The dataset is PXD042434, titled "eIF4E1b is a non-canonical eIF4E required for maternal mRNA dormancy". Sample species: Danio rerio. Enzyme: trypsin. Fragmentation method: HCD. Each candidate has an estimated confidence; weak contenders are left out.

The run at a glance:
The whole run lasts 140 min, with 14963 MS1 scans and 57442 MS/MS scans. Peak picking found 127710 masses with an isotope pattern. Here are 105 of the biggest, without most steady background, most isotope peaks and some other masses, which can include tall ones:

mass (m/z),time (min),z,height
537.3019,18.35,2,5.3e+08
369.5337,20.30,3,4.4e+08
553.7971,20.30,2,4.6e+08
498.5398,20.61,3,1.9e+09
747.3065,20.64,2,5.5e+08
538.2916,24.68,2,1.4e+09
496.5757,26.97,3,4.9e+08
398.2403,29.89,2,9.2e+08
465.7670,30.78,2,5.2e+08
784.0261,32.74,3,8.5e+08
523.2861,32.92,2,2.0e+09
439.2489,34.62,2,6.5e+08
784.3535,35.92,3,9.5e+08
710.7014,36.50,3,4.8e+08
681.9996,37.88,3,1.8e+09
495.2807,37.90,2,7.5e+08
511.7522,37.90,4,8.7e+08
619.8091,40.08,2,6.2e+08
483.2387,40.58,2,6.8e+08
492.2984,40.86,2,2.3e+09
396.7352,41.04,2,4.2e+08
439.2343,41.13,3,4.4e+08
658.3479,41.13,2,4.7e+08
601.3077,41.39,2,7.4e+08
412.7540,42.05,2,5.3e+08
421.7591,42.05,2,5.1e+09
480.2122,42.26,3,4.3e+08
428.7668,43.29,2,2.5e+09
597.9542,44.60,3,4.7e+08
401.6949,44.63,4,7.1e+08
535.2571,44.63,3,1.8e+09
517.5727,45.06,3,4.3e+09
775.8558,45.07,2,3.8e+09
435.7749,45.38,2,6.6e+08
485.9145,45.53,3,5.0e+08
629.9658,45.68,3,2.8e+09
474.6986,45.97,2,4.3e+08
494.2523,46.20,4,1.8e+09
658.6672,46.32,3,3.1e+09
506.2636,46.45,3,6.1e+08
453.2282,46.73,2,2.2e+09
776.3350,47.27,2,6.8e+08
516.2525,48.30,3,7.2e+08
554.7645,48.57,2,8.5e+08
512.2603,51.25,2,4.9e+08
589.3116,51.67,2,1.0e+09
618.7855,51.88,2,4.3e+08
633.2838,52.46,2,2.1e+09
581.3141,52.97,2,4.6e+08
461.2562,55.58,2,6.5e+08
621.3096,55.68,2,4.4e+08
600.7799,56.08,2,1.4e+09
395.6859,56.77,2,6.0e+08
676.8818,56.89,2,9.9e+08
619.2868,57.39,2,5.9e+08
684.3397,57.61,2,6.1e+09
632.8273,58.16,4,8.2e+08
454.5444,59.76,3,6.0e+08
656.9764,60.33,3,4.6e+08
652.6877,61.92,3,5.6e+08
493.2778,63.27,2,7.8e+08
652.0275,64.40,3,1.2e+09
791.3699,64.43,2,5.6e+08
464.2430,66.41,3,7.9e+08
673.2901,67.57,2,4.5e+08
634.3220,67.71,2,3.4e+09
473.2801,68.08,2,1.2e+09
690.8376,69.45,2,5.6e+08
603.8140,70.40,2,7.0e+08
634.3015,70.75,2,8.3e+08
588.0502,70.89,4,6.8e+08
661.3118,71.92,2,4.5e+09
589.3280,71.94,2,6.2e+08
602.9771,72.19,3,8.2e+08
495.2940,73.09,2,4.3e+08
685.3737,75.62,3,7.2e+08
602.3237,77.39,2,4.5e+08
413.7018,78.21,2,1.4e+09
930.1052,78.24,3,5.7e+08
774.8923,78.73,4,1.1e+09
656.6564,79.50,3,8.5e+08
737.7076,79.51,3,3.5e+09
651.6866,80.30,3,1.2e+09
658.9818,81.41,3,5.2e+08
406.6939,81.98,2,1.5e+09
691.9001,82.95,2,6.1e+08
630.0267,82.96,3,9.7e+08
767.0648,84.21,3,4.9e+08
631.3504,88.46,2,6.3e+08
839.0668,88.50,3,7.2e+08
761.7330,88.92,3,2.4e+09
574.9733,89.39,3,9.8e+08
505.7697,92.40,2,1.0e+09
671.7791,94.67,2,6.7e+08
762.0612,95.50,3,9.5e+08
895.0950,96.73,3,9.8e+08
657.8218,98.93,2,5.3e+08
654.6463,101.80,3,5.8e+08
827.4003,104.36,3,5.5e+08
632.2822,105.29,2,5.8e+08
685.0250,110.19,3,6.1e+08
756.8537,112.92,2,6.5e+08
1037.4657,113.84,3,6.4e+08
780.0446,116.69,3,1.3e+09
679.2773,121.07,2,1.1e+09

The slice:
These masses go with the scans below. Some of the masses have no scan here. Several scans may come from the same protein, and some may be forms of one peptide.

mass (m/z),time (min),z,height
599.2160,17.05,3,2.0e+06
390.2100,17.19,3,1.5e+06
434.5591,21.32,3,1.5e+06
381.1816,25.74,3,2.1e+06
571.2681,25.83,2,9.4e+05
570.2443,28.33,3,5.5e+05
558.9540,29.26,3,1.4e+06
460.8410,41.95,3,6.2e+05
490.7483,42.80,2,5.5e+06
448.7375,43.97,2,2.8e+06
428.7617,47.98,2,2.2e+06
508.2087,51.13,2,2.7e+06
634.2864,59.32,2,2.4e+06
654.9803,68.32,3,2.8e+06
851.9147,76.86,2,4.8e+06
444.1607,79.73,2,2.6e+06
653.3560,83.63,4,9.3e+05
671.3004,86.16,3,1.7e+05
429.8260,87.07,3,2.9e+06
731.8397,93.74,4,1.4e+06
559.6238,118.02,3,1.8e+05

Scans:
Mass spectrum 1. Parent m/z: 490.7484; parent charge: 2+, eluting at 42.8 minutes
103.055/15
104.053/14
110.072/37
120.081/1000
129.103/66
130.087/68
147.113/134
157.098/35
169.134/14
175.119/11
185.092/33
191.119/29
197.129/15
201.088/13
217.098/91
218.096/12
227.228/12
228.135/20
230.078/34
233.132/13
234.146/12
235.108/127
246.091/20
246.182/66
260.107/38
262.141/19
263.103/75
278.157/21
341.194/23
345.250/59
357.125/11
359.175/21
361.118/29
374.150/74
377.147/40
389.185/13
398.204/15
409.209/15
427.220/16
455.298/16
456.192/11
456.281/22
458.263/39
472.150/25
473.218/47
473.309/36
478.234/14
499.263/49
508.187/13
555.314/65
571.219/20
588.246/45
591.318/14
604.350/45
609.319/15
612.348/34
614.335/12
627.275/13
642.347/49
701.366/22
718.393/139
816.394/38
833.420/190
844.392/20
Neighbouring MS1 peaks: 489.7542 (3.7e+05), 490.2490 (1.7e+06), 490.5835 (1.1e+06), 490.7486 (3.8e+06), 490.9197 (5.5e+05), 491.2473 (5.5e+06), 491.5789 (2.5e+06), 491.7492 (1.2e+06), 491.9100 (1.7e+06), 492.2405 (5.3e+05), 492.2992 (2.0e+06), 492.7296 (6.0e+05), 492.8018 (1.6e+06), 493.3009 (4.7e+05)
Leading candidate: FDNMQVVK
Assignment confidence: 99%
Annotation:
120.081  imm(F)
833.420  y7
718.393  y6
147.113  y1
235.108  a2
263.103  b2
374.150  internal NMQ
130.087  y1-NH3
129.103  y1-H2O
246.182  y2
345.250  y3
473.218  internal NMQV
604.350  y5
377.147  b3
816.394  y7-NH3
260.107  internal MQ
473.309  y4
230.078  internal DN
361.118  internal DNM
456.281  y4-NH3
701.366  y6-NH3
359.175  internal MQV
246.091  internal NM
228.135  internal QV
455.298  y4-H2O
104.053  imm(M)
508.187  b4
218.096  internal NM-CO

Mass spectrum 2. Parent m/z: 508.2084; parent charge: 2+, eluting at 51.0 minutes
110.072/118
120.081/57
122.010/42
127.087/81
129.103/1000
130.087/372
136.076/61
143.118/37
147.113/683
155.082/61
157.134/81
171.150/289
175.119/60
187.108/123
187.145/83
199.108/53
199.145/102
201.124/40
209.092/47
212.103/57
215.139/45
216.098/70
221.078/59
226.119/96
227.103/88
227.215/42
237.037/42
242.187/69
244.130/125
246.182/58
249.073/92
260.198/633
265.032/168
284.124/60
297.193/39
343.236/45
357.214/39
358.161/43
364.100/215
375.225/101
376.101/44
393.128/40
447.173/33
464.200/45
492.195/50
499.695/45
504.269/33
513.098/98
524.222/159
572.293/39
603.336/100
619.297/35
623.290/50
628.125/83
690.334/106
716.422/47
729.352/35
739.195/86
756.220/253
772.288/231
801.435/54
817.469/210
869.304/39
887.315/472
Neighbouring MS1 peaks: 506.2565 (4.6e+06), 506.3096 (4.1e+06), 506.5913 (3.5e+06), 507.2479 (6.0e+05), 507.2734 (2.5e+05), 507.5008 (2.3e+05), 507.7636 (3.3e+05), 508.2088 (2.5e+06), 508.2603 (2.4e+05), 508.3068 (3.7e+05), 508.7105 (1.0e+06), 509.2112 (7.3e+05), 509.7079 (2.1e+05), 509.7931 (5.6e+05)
Leading candidate: KDC[+45.9877]VC[+45.9877]DLK
Assignment confidence: 90%
Annotation:
129.103  y1-H2O
147.113  y1
260.198  y2
887.315  y7
130.087  y1-NH3
756.220  b6
772.288  y6
364.100  internal DC[+45.9877]V
265.032  internal DC[+45.9877]
524.222  y4
244.130  b2
375.225  y3
513.098  internal DC[+45.9877]VC[+45.9877]
226.119  b2-H2O
249.073  internal C[+45.9877]V
227.103  b2-NH3
739.195  b6-NH3
242.187  y2-H2O
221.078  internal C[+45.9877]V-CO
623.290  y5
492.195  b4
499.695  prec-NH3 2+
464.200  a4
376.101  b3-NH3
237.037  internal DC[+45.9877]-CO
393.128  b3
357.214  y3-H2O
869.304  b7

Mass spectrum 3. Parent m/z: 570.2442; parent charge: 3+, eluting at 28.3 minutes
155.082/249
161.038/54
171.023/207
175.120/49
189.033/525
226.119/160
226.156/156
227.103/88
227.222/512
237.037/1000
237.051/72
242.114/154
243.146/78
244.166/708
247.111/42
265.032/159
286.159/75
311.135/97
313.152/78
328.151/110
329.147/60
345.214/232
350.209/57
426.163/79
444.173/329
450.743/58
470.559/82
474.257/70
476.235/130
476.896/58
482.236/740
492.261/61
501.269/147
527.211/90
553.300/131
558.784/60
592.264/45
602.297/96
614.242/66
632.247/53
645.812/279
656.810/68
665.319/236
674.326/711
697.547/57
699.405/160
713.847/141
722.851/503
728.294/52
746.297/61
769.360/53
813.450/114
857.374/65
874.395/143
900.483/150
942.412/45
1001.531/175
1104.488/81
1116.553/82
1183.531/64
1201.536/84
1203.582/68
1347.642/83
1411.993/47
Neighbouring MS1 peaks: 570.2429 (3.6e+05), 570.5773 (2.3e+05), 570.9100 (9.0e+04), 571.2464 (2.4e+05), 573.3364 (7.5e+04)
Leading candidate: DC[+45.9877]PGSSDTSNKPETPK
Assignment confidence: 90%
Annotation:
237.037  a2
482.236  y14 3+
674.326  y13 2+
244.166  y2
722.851  y14 2+
444.173  internal PGSSD
645.812  y12 2+
155.082  internal PG
665.319  y13-H2O 2+
345.214  y3
1001.531  y9
699.405  y6
265.032  b2
226.156  y2-H2O
242.114  internal PGS
900.483  y8
501.269  y9 2+
713.847  y14-H2O 2+
553.300  y5-H2O
813.450  y7
328.151  internal PET
602.297  y11 2+
227.103  internal PE
1347.642  y13
1116.553  y10
243.146  internal NK
286.159  y5 2+
474.257  y4
1203.582  y11
492.261  y9-H2O 2+
329.147  internal PGSS
558.784  y10 2+
450.743  y8 2+
350.209  y6 2+

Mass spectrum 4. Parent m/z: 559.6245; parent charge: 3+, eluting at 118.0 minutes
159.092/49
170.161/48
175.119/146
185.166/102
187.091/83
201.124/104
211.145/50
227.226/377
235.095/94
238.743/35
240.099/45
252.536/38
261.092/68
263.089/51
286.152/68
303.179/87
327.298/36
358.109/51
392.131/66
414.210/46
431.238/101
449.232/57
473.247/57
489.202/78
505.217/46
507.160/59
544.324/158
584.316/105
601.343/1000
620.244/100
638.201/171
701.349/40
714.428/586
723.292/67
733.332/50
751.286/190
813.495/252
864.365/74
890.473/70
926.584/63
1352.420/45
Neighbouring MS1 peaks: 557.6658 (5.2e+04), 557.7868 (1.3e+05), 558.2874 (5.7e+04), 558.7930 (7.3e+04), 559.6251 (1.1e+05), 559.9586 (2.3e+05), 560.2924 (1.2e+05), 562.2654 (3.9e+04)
Leading candidate: MMEMDILVLGLQQR
Assignment confidence: 99%
Annotation:
601.343  y5
714.428  y6
813.495  y7
751.286  b6
638.201  b5
544.324  y4
175.119  y1
584.316  y5-NH3
431.238  y3
235.095  a2
303.179  y2
489.202  internal EMDI
864.365  b7
261.092  internal ME
286.152  y2-NH3
723.292  a6
392.131  b3
926.584  y8
507.160  internal MEMD
473.247  internal MDIL
263.089  b2
414.210  y3-NH3

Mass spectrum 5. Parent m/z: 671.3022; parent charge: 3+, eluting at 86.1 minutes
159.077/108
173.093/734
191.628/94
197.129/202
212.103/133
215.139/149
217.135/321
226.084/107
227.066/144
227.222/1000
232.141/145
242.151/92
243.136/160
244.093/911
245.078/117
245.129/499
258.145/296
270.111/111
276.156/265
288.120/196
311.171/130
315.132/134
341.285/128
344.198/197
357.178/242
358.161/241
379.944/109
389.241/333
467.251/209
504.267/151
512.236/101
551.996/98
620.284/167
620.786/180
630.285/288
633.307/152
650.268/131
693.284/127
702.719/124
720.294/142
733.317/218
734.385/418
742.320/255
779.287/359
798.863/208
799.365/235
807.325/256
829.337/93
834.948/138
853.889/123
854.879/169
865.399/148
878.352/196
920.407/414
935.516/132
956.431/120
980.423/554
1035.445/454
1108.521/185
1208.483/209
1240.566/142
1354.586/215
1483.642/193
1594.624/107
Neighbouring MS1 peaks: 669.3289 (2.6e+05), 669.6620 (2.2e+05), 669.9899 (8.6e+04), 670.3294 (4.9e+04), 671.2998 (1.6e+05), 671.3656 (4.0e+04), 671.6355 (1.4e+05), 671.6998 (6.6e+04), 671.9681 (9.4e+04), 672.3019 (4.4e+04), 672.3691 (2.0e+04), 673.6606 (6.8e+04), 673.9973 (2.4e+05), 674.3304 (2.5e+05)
Leading candidate: TADQLEDMKDTMEDLEK
Assignment confidence: 99%
Annotation:
173.093  b2
980.423  y8
920.407  y15 2+
389.241  y3
258.145  y2-H2O
276.156  y2
742.320  y12 2+
357.178  internal DQL
358.161  internal LED
799.365  y13 2+ 13C
733.317  y12-H2O 2+
1354.586  y11
798.863  y13 2+
288.120  b3
1483.642  y12
1108.521  y9
620.786  y10 2+ 13C
620.284  y10 2+
633.307  y5
504.267  y4
865.399  y7
315.132  internal ADQ
853.889  y14-H2O 2+
270.111  b3-H2O
512.236  b5-NH3

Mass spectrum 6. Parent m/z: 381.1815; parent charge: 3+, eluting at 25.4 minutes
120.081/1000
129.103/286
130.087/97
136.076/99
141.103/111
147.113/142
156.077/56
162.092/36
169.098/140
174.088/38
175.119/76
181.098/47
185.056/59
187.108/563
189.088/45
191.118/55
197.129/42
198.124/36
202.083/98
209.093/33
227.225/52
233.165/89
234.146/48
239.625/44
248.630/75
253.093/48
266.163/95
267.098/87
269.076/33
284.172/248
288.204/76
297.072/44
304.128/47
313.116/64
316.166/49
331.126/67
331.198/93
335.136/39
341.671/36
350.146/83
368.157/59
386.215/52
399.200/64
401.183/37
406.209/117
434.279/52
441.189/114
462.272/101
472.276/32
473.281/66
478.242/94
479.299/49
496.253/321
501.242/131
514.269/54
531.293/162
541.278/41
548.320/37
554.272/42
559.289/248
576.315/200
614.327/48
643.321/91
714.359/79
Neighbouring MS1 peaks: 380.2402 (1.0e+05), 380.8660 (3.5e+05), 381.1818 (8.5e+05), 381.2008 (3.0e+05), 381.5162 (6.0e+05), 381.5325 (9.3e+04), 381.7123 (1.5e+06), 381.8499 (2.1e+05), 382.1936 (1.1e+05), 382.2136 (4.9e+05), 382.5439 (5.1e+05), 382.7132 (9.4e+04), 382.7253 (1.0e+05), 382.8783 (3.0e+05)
Leading candidate: NSEPAFPDHK
Assignment confidence: 99%
Annotation:
120.081  imm(F)
496.253  y4
129.103  y1-H2O
284.172  y2
147.113  y1
406.209  y7 2+
202.083  b2
130.087  y1-NH3
266.163  y2-H2O
478.242  y4-H2O
643.321  y5
350.146  internal PDH
714.359  y6
248.630  y4 2+
331.126  b3
399.200  y3
313.116  b3-H2O
185.056  b2-NH3
316.166  internal PAF
239.625  y4-H2O 2+
174.088  a2

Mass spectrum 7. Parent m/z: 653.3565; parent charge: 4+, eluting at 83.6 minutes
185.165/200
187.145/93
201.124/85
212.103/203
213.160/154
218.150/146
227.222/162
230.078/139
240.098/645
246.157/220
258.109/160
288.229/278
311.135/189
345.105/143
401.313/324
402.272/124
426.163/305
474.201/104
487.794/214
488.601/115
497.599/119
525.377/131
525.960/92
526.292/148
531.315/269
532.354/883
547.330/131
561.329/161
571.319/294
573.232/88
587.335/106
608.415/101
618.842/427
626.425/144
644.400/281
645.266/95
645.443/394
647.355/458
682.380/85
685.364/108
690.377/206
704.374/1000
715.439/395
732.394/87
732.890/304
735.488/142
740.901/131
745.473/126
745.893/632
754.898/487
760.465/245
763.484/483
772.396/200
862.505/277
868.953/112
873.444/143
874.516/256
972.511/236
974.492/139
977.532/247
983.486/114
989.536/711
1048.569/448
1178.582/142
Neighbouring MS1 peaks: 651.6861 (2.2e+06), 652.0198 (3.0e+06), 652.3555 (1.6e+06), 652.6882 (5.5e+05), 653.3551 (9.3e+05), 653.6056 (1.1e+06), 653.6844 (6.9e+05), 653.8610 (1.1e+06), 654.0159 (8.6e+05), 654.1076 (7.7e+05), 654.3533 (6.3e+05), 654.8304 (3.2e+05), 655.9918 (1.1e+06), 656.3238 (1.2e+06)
Leading candidate: none found
Several fragments fit a peptide of similar m/z: EQADFAIEALAK [z=2] - y2 218.150, b2 258.109, y4 402.272, y5 531.315, y6 644.400, y7 715.439, y8 862.505, y9 977.532, y10 1048.569

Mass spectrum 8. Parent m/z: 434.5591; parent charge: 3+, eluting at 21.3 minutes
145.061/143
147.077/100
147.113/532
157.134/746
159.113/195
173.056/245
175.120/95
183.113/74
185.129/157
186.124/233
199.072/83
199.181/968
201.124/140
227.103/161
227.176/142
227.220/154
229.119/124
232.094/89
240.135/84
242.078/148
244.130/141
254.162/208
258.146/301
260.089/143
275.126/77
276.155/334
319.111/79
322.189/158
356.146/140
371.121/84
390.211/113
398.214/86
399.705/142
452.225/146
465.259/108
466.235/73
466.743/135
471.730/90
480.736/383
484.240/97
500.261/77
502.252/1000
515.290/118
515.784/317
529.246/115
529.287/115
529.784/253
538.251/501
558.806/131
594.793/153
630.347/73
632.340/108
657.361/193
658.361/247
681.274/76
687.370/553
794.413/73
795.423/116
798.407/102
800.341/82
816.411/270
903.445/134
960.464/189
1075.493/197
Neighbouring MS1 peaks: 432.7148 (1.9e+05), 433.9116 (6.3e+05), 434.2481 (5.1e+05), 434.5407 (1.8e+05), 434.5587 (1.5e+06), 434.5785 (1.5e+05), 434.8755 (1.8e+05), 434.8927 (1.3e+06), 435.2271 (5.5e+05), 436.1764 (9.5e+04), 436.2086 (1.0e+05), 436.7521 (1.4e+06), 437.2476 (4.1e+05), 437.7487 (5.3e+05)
Leading candidate: LLDGSEGKPEEK
Assignment confidence: 99%
Annotation:
502.252  y4
199.181  a2
687.370  y6
147.113  y1
538.251  y10 2+
480.736  y9 2+
276.155  y2
258.146  y2-H2O
816.411  y7
173.056  internal DG
186.124  internal GK
1075.493  y10
960.464  y9
227.103  internal PE
594.793  y11 2+
242.078  internal DGS-H2O
452.225  y8 2+
145.061  internal GS
260.089  internal DGS
227.176  b2
399.705  y7-H2O 2+
356.146  internal PEE
201.124  internal LD-CO
903.445  y8
229.119  internal LD
529.246  y10-H2O 2+
798.407  y7-H2O
484.240  y4-H2O
471.730  y9-H2O 2+
630.347  y5

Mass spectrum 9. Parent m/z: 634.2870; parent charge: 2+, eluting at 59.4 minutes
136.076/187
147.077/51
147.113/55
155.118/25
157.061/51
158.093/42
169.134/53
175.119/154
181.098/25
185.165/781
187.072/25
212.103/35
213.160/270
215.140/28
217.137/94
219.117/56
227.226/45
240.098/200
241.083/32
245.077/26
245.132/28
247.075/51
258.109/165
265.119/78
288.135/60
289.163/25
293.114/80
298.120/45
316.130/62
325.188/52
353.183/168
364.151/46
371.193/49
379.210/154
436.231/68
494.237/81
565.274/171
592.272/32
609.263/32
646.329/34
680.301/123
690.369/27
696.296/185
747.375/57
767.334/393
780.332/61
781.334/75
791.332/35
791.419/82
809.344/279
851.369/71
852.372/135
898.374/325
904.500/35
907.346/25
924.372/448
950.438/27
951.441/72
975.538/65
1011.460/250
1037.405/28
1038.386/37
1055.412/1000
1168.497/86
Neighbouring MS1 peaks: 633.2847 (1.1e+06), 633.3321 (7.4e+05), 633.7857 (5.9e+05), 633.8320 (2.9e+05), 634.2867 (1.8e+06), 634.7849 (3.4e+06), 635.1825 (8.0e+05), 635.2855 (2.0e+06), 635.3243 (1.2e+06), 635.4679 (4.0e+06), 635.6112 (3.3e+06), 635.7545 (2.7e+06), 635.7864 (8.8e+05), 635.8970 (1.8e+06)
Leading candidate: VIMDEDEFNR
Assignment confidence: 99%
Annotation:
1055.412  y8
185.165  a2
924.372  y7
809.344  y6
213.160  b2
565.274  y4
175.119  y1
680.301  y5
217.137  internal IM-CO
1168.497  y9
436.231  y3
247.075  internal MD
158.093  y1-NH3
1038.386  y8-NH3
791.332  y6-H2O
1037.405  y8-H2O
245.132  internal IM
245.077  internal DE
907.346  y7-NH3
289.163  y2

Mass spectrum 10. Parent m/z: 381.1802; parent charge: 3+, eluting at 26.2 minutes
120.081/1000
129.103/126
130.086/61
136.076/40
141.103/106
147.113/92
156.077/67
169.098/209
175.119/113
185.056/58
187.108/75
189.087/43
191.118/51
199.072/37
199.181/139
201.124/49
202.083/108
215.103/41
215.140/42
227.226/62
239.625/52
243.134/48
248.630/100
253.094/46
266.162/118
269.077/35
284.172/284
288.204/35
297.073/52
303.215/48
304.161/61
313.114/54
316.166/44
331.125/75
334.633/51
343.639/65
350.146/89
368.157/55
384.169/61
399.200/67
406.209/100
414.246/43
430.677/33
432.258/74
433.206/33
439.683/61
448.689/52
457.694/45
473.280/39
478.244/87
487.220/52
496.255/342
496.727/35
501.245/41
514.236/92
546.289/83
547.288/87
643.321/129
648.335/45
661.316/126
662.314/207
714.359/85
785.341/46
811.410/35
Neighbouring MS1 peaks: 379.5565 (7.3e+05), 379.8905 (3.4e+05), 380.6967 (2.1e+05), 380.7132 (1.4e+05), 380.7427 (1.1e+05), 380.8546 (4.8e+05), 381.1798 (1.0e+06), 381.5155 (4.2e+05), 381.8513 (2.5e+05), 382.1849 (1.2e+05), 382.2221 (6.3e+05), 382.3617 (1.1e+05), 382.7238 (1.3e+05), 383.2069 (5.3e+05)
The same precursor as scan 6. Recurring here: scan 6's y1, y2, y3, y4, y4 2+, y5, y6 and y7 2+.
Leading candidate: NSEPAFPDHK
Assignment confidence: 99%
Annotation:
120.081  imm(F)
496.255  y4
284.172  y2
169.098  internal PA
643.321  y5
129.103  y1-H2O
266.162  y2-H2O
202.083  b2
141.103  internal PA-CO
406.209  y7 2+
248.630  y4 2+
147.113  y1
350.146  internal PDH
478.244  y4-H2O
714.359  y6
331.125  b3
399.200  y3
130.086  y1-NH3
185.056  b2-NH3
313.114  b3-H2O
239.625  y4-H2O 2+
253.094  internal DH
316.166  internal PAF
811.410  y7

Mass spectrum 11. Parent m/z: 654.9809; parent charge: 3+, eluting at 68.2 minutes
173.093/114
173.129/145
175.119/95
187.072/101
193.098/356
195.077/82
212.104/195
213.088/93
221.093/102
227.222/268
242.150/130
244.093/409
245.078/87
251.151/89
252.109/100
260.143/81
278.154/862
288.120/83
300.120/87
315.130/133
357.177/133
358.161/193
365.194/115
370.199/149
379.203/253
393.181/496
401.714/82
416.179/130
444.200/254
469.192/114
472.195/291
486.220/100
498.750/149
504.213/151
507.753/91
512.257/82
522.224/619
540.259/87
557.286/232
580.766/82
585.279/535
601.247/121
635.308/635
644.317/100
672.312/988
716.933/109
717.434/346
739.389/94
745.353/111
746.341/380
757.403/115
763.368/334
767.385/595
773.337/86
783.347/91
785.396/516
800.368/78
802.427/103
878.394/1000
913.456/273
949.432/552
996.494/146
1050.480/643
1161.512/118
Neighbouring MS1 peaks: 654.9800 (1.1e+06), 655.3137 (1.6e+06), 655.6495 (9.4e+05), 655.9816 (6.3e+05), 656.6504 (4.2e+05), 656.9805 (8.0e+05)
Leading candidate: GYNHLSIQTADQLEDMK
Assignment confidence: 99%
Annotation:
878.394  y7
672.312  b6
278.154  y2
1050.480  y9
635.308  y5
522.224  y4
767.385  b7-H2O
949.432  y8
585.279  b5
785.396  b7
393.181  y3
244.093  internal DQ
746.341  y6-NH3
193.098  a2
763.368  y6
472.195  b4
913.456  b8
444.200  a4
557.286  a5
358.161  internal LED
504.213  y4-H2O
498.750  b9-H2O 2+
996.494  b9-H2O
315.130  internal ADQ
357.177  internal DQL
242.150  internal IQ
416.179  internal QTAD
1161.512  y10-NH3
365.194  internal NHL
757.403  a7
173.093  internal TA
745.353  y6-H2O
221.093  b2
187.072  internal AD
252.109  internal NH
644.317  a6
486.220  internal DQLE
507.753  b9 2+
251.151  internal HL
245.078  internal ED
288.120  internal TAD
580.766  y10-H2O 2+
260.143  y2-H2O

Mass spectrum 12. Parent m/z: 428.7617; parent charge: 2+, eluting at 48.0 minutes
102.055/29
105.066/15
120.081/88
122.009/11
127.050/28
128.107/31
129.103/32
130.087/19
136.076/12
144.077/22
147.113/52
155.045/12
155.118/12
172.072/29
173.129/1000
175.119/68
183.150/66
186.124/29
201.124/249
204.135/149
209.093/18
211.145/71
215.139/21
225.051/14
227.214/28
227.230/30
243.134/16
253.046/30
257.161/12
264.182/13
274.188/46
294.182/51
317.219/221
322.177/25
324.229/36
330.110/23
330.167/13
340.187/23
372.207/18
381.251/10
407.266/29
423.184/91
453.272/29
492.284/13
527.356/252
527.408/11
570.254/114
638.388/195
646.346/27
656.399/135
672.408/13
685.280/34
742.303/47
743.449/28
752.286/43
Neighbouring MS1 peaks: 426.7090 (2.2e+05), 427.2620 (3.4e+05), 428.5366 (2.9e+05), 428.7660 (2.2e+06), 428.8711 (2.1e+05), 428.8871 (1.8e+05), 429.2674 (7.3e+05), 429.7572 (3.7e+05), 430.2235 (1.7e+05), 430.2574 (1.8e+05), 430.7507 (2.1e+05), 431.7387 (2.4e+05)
Leading candidate: SIEPILGK
Assignment confidence: 95%
Annotation:
173.129  a2
527.356  y5
201.124  b2
317.219  y3
638.388  y6-H2O
204.135  y2
656.399  y6
211.145  internal PI
183.150  internal PI-CO
147.113  y1
324.229  internal PIL
129.103  y1-H2O
186.124  y2-H2O
453.272  internal IEPI
102.055  imm(E)
322.177  internal IEP-H2O
340.187  internal IEP
215.139  internal IE-CO
130.087  y1-NH3
243.134  internal IE
330.167  b3
264.182  y5 2+
381.251  internal PILG

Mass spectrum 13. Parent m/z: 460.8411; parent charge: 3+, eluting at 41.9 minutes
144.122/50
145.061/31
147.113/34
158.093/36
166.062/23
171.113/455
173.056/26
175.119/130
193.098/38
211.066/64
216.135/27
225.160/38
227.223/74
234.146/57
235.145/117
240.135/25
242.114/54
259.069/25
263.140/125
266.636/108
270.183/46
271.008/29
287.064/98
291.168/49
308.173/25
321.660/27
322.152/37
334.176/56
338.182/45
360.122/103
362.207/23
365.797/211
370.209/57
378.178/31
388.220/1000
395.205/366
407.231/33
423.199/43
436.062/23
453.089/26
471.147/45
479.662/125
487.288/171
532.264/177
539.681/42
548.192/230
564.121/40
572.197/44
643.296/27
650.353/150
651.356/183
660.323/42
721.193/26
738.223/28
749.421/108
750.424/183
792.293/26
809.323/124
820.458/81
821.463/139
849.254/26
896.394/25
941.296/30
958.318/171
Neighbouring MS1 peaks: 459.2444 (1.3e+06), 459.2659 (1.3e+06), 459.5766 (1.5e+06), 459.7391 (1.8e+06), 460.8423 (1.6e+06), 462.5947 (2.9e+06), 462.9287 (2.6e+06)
Leading candidate: DGIHC[+45.9877]C[+45.9877]QHGYR
Assignment confidence: 90%
Annotation:
395.205  y3
548.192  y8 2+
365.797  y8 3+
532.264  y4
958.318  y7
175.119  y1
479.662  y7 2+
809.323  y6
266.636  y4 2+
471.147  y7-NH3 2+
338.182  y2
572.197  b5
423.199  b4
660.323  y5
539.681  y8-NH3 2+
564.121  internal HC[+45.9877]C[+45.9877]Q
322.152  y5-NH3 2+
158.093  y1-NH3
145.061  a2
378.178  y3-NH3
941.296  y7-NH3
643.296  y5-NH3
849.254  b7
792.293  y6-NH3
721.193  b6
173.056  b2
308.173  internal GIH
436.062  internal HC[+45.9877]C[+45.9877]
Likely co-fragmented peptide: VAVYVPGSK [z=2] - y1 147.113, b2 171.113, y2 234.146, b3 270.183, y3 291.168, y4 388.220, y5 487.288, y6 650.353, y7 749.421, y8 820.458

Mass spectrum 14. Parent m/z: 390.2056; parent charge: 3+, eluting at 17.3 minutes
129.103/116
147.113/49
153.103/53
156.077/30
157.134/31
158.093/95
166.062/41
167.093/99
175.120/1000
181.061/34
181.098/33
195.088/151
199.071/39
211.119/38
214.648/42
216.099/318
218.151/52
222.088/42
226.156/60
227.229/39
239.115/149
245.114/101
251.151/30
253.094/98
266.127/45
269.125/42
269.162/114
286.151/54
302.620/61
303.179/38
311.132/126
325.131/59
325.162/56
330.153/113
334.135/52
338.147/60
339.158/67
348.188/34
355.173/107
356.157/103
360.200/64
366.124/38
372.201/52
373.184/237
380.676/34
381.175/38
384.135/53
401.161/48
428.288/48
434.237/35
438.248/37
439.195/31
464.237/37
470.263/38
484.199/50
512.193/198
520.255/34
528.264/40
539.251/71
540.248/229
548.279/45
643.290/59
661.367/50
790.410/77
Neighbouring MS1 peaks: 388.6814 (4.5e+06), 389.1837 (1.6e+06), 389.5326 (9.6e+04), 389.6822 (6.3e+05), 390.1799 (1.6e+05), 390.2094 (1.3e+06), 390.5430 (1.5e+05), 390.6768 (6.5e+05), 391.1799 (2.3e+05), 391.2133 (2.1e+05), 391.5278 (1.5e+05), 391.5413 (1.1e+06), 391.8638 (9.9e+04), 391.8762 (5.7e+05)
Leading candidate: LAGHEINSTAR
Assignment confidence: 85%
Annotation:
175.120  y1
158.093  y1-NH3
790.410  y7
661.367  y6
266.127  y5-NH3 2+
548.279  y5
528.264  y10 2+
464.237  y8 2+
434.237  y4
157.134  a2

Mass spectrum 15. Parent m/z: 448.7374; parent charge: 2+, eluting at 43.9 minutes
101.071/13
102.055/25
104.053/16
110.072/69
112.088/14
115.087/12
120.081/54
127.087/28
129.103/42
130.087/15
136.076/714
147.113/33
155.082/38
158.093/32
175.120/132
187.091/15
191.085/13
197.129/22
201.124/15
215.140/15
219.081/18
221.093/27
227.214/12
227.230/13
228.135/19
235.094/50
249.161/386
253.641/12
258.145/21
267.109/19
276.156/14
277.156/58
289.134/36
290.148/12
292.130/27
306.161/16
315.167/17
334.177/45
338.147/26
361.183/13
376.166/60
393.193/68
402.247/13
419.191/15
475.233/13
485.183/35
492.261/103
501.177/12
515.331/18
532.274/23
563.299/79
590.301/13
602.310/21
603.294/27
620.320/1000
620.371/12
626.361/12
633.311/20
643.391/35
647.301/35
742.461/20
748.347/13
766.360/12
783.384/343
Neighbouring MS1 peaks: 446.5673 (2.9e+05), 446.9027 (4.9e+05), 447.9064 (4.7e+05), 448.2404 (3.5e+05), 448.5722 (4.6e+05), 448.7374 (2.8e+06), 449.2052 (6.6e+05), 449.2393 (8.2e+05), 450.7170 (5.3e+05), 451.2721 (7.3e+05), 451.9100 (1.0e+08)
Leading candidate: LYGAVSMR
Assignment confidence: 99%
Annotation:
620.320  y6
136.076  imm(Y)
249.161  a2
783.384  y7
175.120  y1
492.261  y4
563.299  y5
393.193  y3
376.166  y3-NH3
277.156  b2
334.177  b3
289.134  y2-NH3
158.093  y1-NH3
603.294  y6-NH3
292.130  internal YGA
221.093  internal YG
258.145  internal AVS
602.310  y6-H2O
228.135  internal GAV
219.081  internal SM
315.167  internal GAVS
104.053  imm(M)
306.161  y2
112.088  imm(R-NH3)
191.085  internal SM-CO
475.233  y4-NH3
766.360  y7-NH3

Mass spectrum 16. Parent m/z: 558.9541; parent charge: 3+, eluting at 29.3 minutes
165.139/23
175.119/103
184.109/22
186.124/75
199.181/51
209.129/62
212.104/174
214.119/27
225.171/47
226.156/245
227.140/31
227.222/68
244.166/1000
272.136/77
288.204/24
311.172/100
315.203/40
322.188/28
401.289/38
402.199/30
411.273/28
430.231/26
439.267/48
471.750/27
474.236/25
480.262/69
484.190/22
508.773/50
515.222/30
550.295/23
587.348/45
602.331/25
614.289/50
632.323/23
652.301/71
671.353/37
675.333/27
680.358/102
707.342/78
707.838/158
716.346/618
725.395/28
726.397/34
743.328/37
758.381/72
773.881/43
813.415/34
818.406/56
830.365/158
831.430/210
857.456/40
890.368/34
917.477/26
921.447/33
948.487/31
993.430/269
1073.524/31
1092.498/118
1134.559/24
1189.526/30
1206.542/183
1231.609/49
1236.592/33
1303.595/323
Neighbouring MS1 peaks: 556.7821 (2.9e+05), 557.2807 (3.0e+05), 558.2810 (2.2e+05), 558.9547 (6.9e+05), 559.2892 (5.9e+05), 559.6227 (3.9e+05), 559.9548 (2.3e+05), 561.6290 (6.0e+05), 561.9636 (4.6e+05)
Leading candidate: KPNVYSEVQDRDPK
Assignment confidence: 99%
Annotation:
244.166  y2
716.346  b12 2+
226.156  b2
212.104  internal PN
707.838  b12-NH3 2+
311.172  internal PNV
707.342  b12-H2O 2+
272.136  internal DR
186.124  internal NV-CO
758.381  y6
209.129  b2-NH3
818.406  b7
439.267  b4
773.881  y13 2+
857.456  y7
671.353  b6-H2O
1236.592  y10
1073.524  y9
227.140  y2-NH3
515.222  internal QDRD
322.188  b3-H2O
411.273  a4
214.119  internal NV
917.477  b8
474.236  internal PNVY
602.331  b5
184.109  internal PN-CO

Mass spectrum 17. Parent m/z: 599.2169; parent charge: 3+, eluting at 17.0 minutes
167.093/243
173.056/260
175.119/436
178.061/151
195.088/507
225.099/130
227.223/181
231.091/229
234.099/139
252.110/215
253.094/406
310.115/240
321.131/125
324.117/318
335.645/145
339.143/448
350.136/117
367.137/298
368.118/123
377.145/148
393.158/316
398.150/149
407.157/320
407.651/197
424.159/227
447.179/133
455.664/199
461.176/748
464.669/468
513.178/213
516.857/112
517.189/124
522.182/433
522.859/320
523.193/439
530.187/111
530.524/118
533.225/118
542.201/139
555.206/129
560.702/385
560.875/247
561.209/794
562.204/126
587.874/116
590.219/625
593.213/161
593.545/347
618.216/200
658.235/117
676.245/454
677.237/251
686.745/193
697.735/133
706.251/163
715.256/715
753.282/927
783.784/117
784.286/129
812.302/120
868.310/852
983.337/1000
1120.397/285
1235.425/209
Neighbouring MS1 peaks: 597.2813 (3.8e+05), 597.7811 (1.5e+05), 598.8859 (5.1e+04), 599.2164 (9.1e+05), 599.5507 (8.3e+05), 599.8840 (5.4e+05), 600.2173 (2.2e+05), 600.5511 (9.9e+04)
Leading candidate: unidentified

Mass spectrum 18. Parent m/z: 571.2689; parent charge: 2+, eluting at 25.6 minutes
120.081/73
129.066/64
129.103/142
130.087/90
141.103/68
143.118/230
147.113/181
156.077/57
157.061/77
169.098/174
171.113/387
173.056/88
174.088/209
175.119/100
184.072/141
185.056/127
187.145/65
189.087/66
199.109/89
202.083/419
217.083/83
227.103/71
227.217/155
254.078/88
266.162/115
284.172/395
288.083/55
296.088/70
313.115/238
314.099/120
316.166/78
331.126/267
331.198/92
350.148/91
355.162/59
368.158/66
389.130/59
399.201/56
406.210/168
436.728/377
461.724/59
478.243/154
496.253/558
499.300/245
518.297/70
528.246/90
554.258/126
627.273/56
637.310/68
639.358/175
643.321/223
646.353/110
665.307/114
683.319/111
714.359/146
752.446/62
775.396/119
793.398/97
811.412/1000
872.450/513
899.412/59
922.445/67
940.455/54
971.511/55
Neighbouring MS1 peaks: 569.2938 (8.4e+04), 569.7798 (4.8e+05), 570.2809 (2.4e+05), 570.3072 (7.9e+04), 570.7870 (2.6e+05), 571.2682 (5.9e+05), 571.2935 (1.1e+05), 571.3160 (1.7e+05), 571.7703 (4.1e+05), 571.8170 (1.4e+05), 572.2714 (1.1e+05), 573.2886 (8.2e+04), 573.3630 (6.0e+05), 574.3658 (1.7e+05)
Same neutral mass as scan 6, at another charge and at about the same time. Recurring here: scan 6's b3, y1, y2, y3, y4, y5, y6 and y7 2+.
Leading candidate: NSEPAFPDHK
Assignment confidence: 99%
Annotation:
811.412  y7
496.253  y4
202.083  b2
284.172  y2
331.126  b3
313.115  b3-H2O
643.321  y5
174.088  a2
147.113  y1
169.098  internal PA
406.210  y7 2+
478.243  y4-H2O
714.359  y6
129.103  y1-H2O
184.072  b2-H2O
185.056  b2-NH3
314.099  b3-NH3
266.162  y2-H2O
665.307  internal PAFPDH
793.398  y7-H2O
350.148  internal PDH
528.246  internal PAFPD
130.087  y1-NH3
199.109  internal EP-CO
217.083  internal SE
316.166  internal PAF
120.081  imm(F)
227.103  internal EP
141.103  internal PA-CO
922.445  y8-H2O
189.087  internal SE-CO
461.724  y8-H2O 2+
399.201  y3
940.455  y8

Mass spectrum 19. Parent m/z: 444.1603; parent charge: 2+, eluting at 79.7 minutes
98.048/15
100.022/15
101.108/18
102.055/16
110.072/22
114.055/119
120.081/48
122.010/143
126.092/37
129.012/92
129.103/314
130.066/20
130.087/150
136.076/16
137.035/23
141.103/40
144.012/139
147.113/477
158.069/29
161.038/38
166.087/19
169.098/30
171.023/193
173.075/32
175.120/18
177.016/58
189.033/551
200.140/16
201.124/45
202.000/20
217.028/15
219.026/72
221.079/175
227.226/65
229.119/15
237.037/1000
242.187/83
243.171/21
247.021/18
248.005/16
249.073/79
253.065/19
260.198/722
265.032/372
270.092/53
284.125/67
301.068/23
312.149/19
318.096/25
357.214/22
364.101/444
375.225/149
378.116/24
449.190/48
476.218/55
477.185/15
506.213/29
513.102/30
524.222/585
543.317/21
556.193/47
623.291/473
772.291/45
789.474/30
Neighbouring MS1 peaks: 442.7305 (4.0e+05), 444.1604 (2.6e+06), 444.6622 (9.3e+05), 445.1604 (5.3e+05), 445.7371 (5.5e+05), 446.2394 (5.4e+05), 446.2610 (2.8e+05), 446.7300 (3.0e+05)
Relative to scan 2, this peptide measures about 128.10 Da lighter. The peaks in common include that scan's y1, y2, y3, y4, y5 and y6. Moved by the same mass: scan 2's b3 to 265.032 (b2 here), b4 to 364.101 (b3 here).
Leading candidate: DC[+45.9877]VC[+45.9877]DLK
Assignment confidence: 90%
Annotation:
237.037  a2
260.198  y2
524.222  y4
147.113  y1
623.291  y5
364.101  b3
265.032  b2
129.103  y1-H2O
221.079  internal C[+45.9877]V-CO
130.087  y1-NH3
375.225  y3
242.187  y2-H2O
249.073  internal C[+45.9877]V
201.124  internal DL-CO
772.291  y6
513.102  b4
506.213  y4-H2O
378.116  internal C[+45.9877]DL
357.214  y3-H2O
243.171  y2-NH3
312.149  y5 2+
101.108  imm(K)
247.021  b2-H2O
229.119  internal DL
477.185  internal VC[+45.9877]DL

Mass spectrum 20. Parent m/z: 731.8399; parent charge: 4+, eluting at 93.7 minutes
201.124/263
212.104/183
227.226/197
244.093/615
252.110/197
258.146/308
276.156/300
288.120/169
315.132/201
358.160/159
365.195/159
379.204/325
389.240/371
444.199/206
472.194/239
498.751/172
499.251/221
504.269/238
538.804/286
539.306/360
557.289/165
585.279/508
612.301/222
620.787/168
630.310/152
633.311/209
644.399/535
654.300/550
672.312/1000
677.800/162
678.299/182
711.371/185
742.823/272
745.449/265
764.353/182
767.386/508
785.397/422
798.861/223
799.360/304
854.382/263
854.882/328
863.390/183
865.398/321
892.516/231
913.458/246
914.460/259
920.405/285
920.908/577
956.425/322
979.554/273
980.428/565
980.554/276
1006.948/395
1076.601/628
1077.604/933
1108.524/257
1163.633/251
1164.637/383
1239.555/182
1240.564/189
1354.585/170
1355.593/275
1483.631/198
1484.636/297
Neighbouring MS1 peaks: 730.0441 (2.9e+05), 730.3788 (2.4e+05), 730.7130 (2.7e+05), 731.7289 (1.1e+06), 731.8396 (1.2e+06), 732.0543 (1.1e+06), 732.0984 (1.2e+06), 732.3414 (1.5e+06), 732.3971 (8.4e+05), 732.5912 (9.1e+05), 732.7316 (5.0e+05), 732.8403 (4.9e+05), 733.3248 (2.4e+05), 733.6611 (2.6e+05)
Compared with scan 5, this peptide measures about 912.45 Da heavier. Shared peaks include that scan's y5, y7, y8, y9, y11, y12, y13 2+ and y15 2+.
Leading candidate: GYNHLSIQTADQLEDMKDTMEDLEK
Assignment confidence: 99%
Annotation:
672.312  b6
244.093  internal DQ
920.908  y15 2+ 13C
980.428  y8
654.300  b6-H2O
585.279  b5
767.386  b7-H2O
785.397  b7
389.240  y3
854.882  y14-NH3 2+ 13C
865.398  y7
258.146  y2-H2O
799.360  y13 2+ 13C
276.156  y2
1484.636  y12 13C
920.405  y15 2+
1355.593  y11 13C
201.124  internal LS
854.382  y14-NH3 2+
914.460  b8 13C
1108.524  y9
913.458  b8
472.194  b4
504.269  y4
798.861  y13 2+
633.311  y5
444.199  a4
315.132  internal ADQ
1483.631  y12
252.110  internal NH
1240.564  y10 13C
764.353  y6
678.299  y11 2+ 13C
1239.555  y10
498.751  b9-H2O 2+
1354.585  y11
288.120  internal TAD
557.289  a5
677.800  y11 2+
365.195  internal NHL
358.160  internal LED
Likely co-fragmented peptide: TSPGSTVTSVLSPSFTPTSVIK [z=3] - b7 630.310, y6 644.399, y7 745.449, y8 892.516, y9 979.554, y10 1076.601, y11 1163.633

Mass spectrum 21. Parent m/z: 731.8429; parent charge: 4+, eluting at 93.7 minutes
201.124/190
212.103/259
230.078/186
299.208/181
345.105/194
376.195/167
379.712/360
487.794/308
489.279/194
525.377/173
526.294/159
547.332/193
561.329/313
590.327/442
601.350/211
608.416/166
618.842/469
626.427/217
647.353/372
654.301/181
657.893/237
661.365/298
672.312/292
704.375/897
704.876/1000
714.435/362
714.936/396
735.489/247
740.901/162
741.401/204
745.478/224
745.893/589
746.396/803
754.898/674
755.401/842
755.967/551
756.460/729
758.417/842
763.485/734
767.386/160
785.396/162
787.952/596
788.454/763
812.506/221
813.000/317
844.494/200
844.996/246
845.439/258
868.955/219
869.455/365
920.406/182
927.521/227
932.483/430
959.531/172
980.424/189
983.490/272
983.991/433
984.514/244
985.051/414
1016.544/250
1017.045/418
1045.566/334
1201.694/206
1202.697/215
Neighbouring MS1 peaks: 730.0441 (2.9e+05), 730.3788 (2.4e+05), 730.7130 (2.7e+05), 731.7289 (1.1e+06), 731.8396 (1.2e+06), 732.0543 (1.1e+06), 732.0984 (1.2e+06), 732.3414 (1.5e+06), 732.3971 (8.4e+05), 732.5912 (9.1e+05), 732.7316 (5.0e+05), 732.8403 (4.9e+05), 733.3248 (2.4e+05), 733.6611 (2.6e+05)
Same precursor as scan 20 and at about the same time. Recurring here: that scan's b6, b7, y8 and y15 2+.
Leading candidate: GYNHLSIQTADQLEDMKDTMEDLEK
Assignment confidence: 60%
Annotation:
672.312  b6
980.424  y8
920.406  y15 2+
654.301  b6-H2O
785.396  b7
767.386  b7-H2O

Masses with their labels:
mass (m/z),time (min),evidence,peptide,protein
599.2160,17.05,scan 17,unassigned,-
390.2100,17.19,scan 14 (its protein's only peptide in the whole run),LAGHEINSTAR,lmod1a (rests on one peptide)
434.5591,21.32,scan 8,LLDGSEGKPEEK,tcea2
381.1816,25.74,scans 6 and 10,NSEPAFPDHK,si:ch211-194m7.5
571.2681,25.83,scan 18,NSEPAFPDHK,si:ch211-194m7.5
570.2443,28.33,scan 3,DC[+45.9877]PGSSDTSNKPETPK,tcea2
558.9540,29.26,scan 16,KPNVYSEVQDRDPK,cav2
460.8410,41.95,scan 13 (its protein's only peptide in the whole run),DGIHC[+45.9877]C[+45.9877]QHGYR,grna.1 (rests on one peptide)
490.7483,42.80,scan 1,FDNMQVVK,si:ch211-194m7.5
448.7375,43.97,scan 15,LYGAVSMR,si:ch211-194m7.5
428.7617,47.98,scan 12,SIEPILGK,cav2
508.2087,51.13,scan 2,KDC[+45.9877]VC[+45.9877]DLK,si:ch211-194m7.5
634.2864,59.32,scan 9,VIMDEDEFNR,cav2
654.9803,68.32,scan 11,GYNHLSIQTADQLEDMK,si:ch211-194m7.5
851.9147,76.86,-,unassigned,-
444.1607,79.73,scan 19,DC[+45.9877]VC[+45.9877]DLK,si:ch211-194m7.5
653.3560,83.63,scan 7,unassigned,-
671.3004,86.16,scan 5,TADQLEDMKDTMEDLEK,si:ch211-194m7.5
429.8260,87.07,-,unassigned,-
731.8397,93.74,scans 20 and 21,GYNHLSIQTADQLEDMKDTMEDLEK,si:ch211-194m7.5
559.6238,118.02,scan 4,MMEMDILVLGLQQR,si:ch211-194m7.5

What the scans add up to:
- Scans 1, 2, 4, 5, 6, 10, 11, 15, 18, 19 and 20: 9 peptides of Olfactomedin-4 (si:ch211-194m7.5, A0A8M6YVZ3). These scans cover residues 24-41, 61-74, 93-100 and 122-154 of its 460 residues. Scan 21 may belong here too.
- Scans 3 and 8: 2 peptides of Transcription elongation factor (tcea2, F1QTS2). These scans cover residues 78-89 and 102-117 of its 301 residues.
- Scans 9, 12 and 16: 3 peptides of Caveolin (cav2, Q6IQM8). These scans cover residues 12-43 of its 162 residues.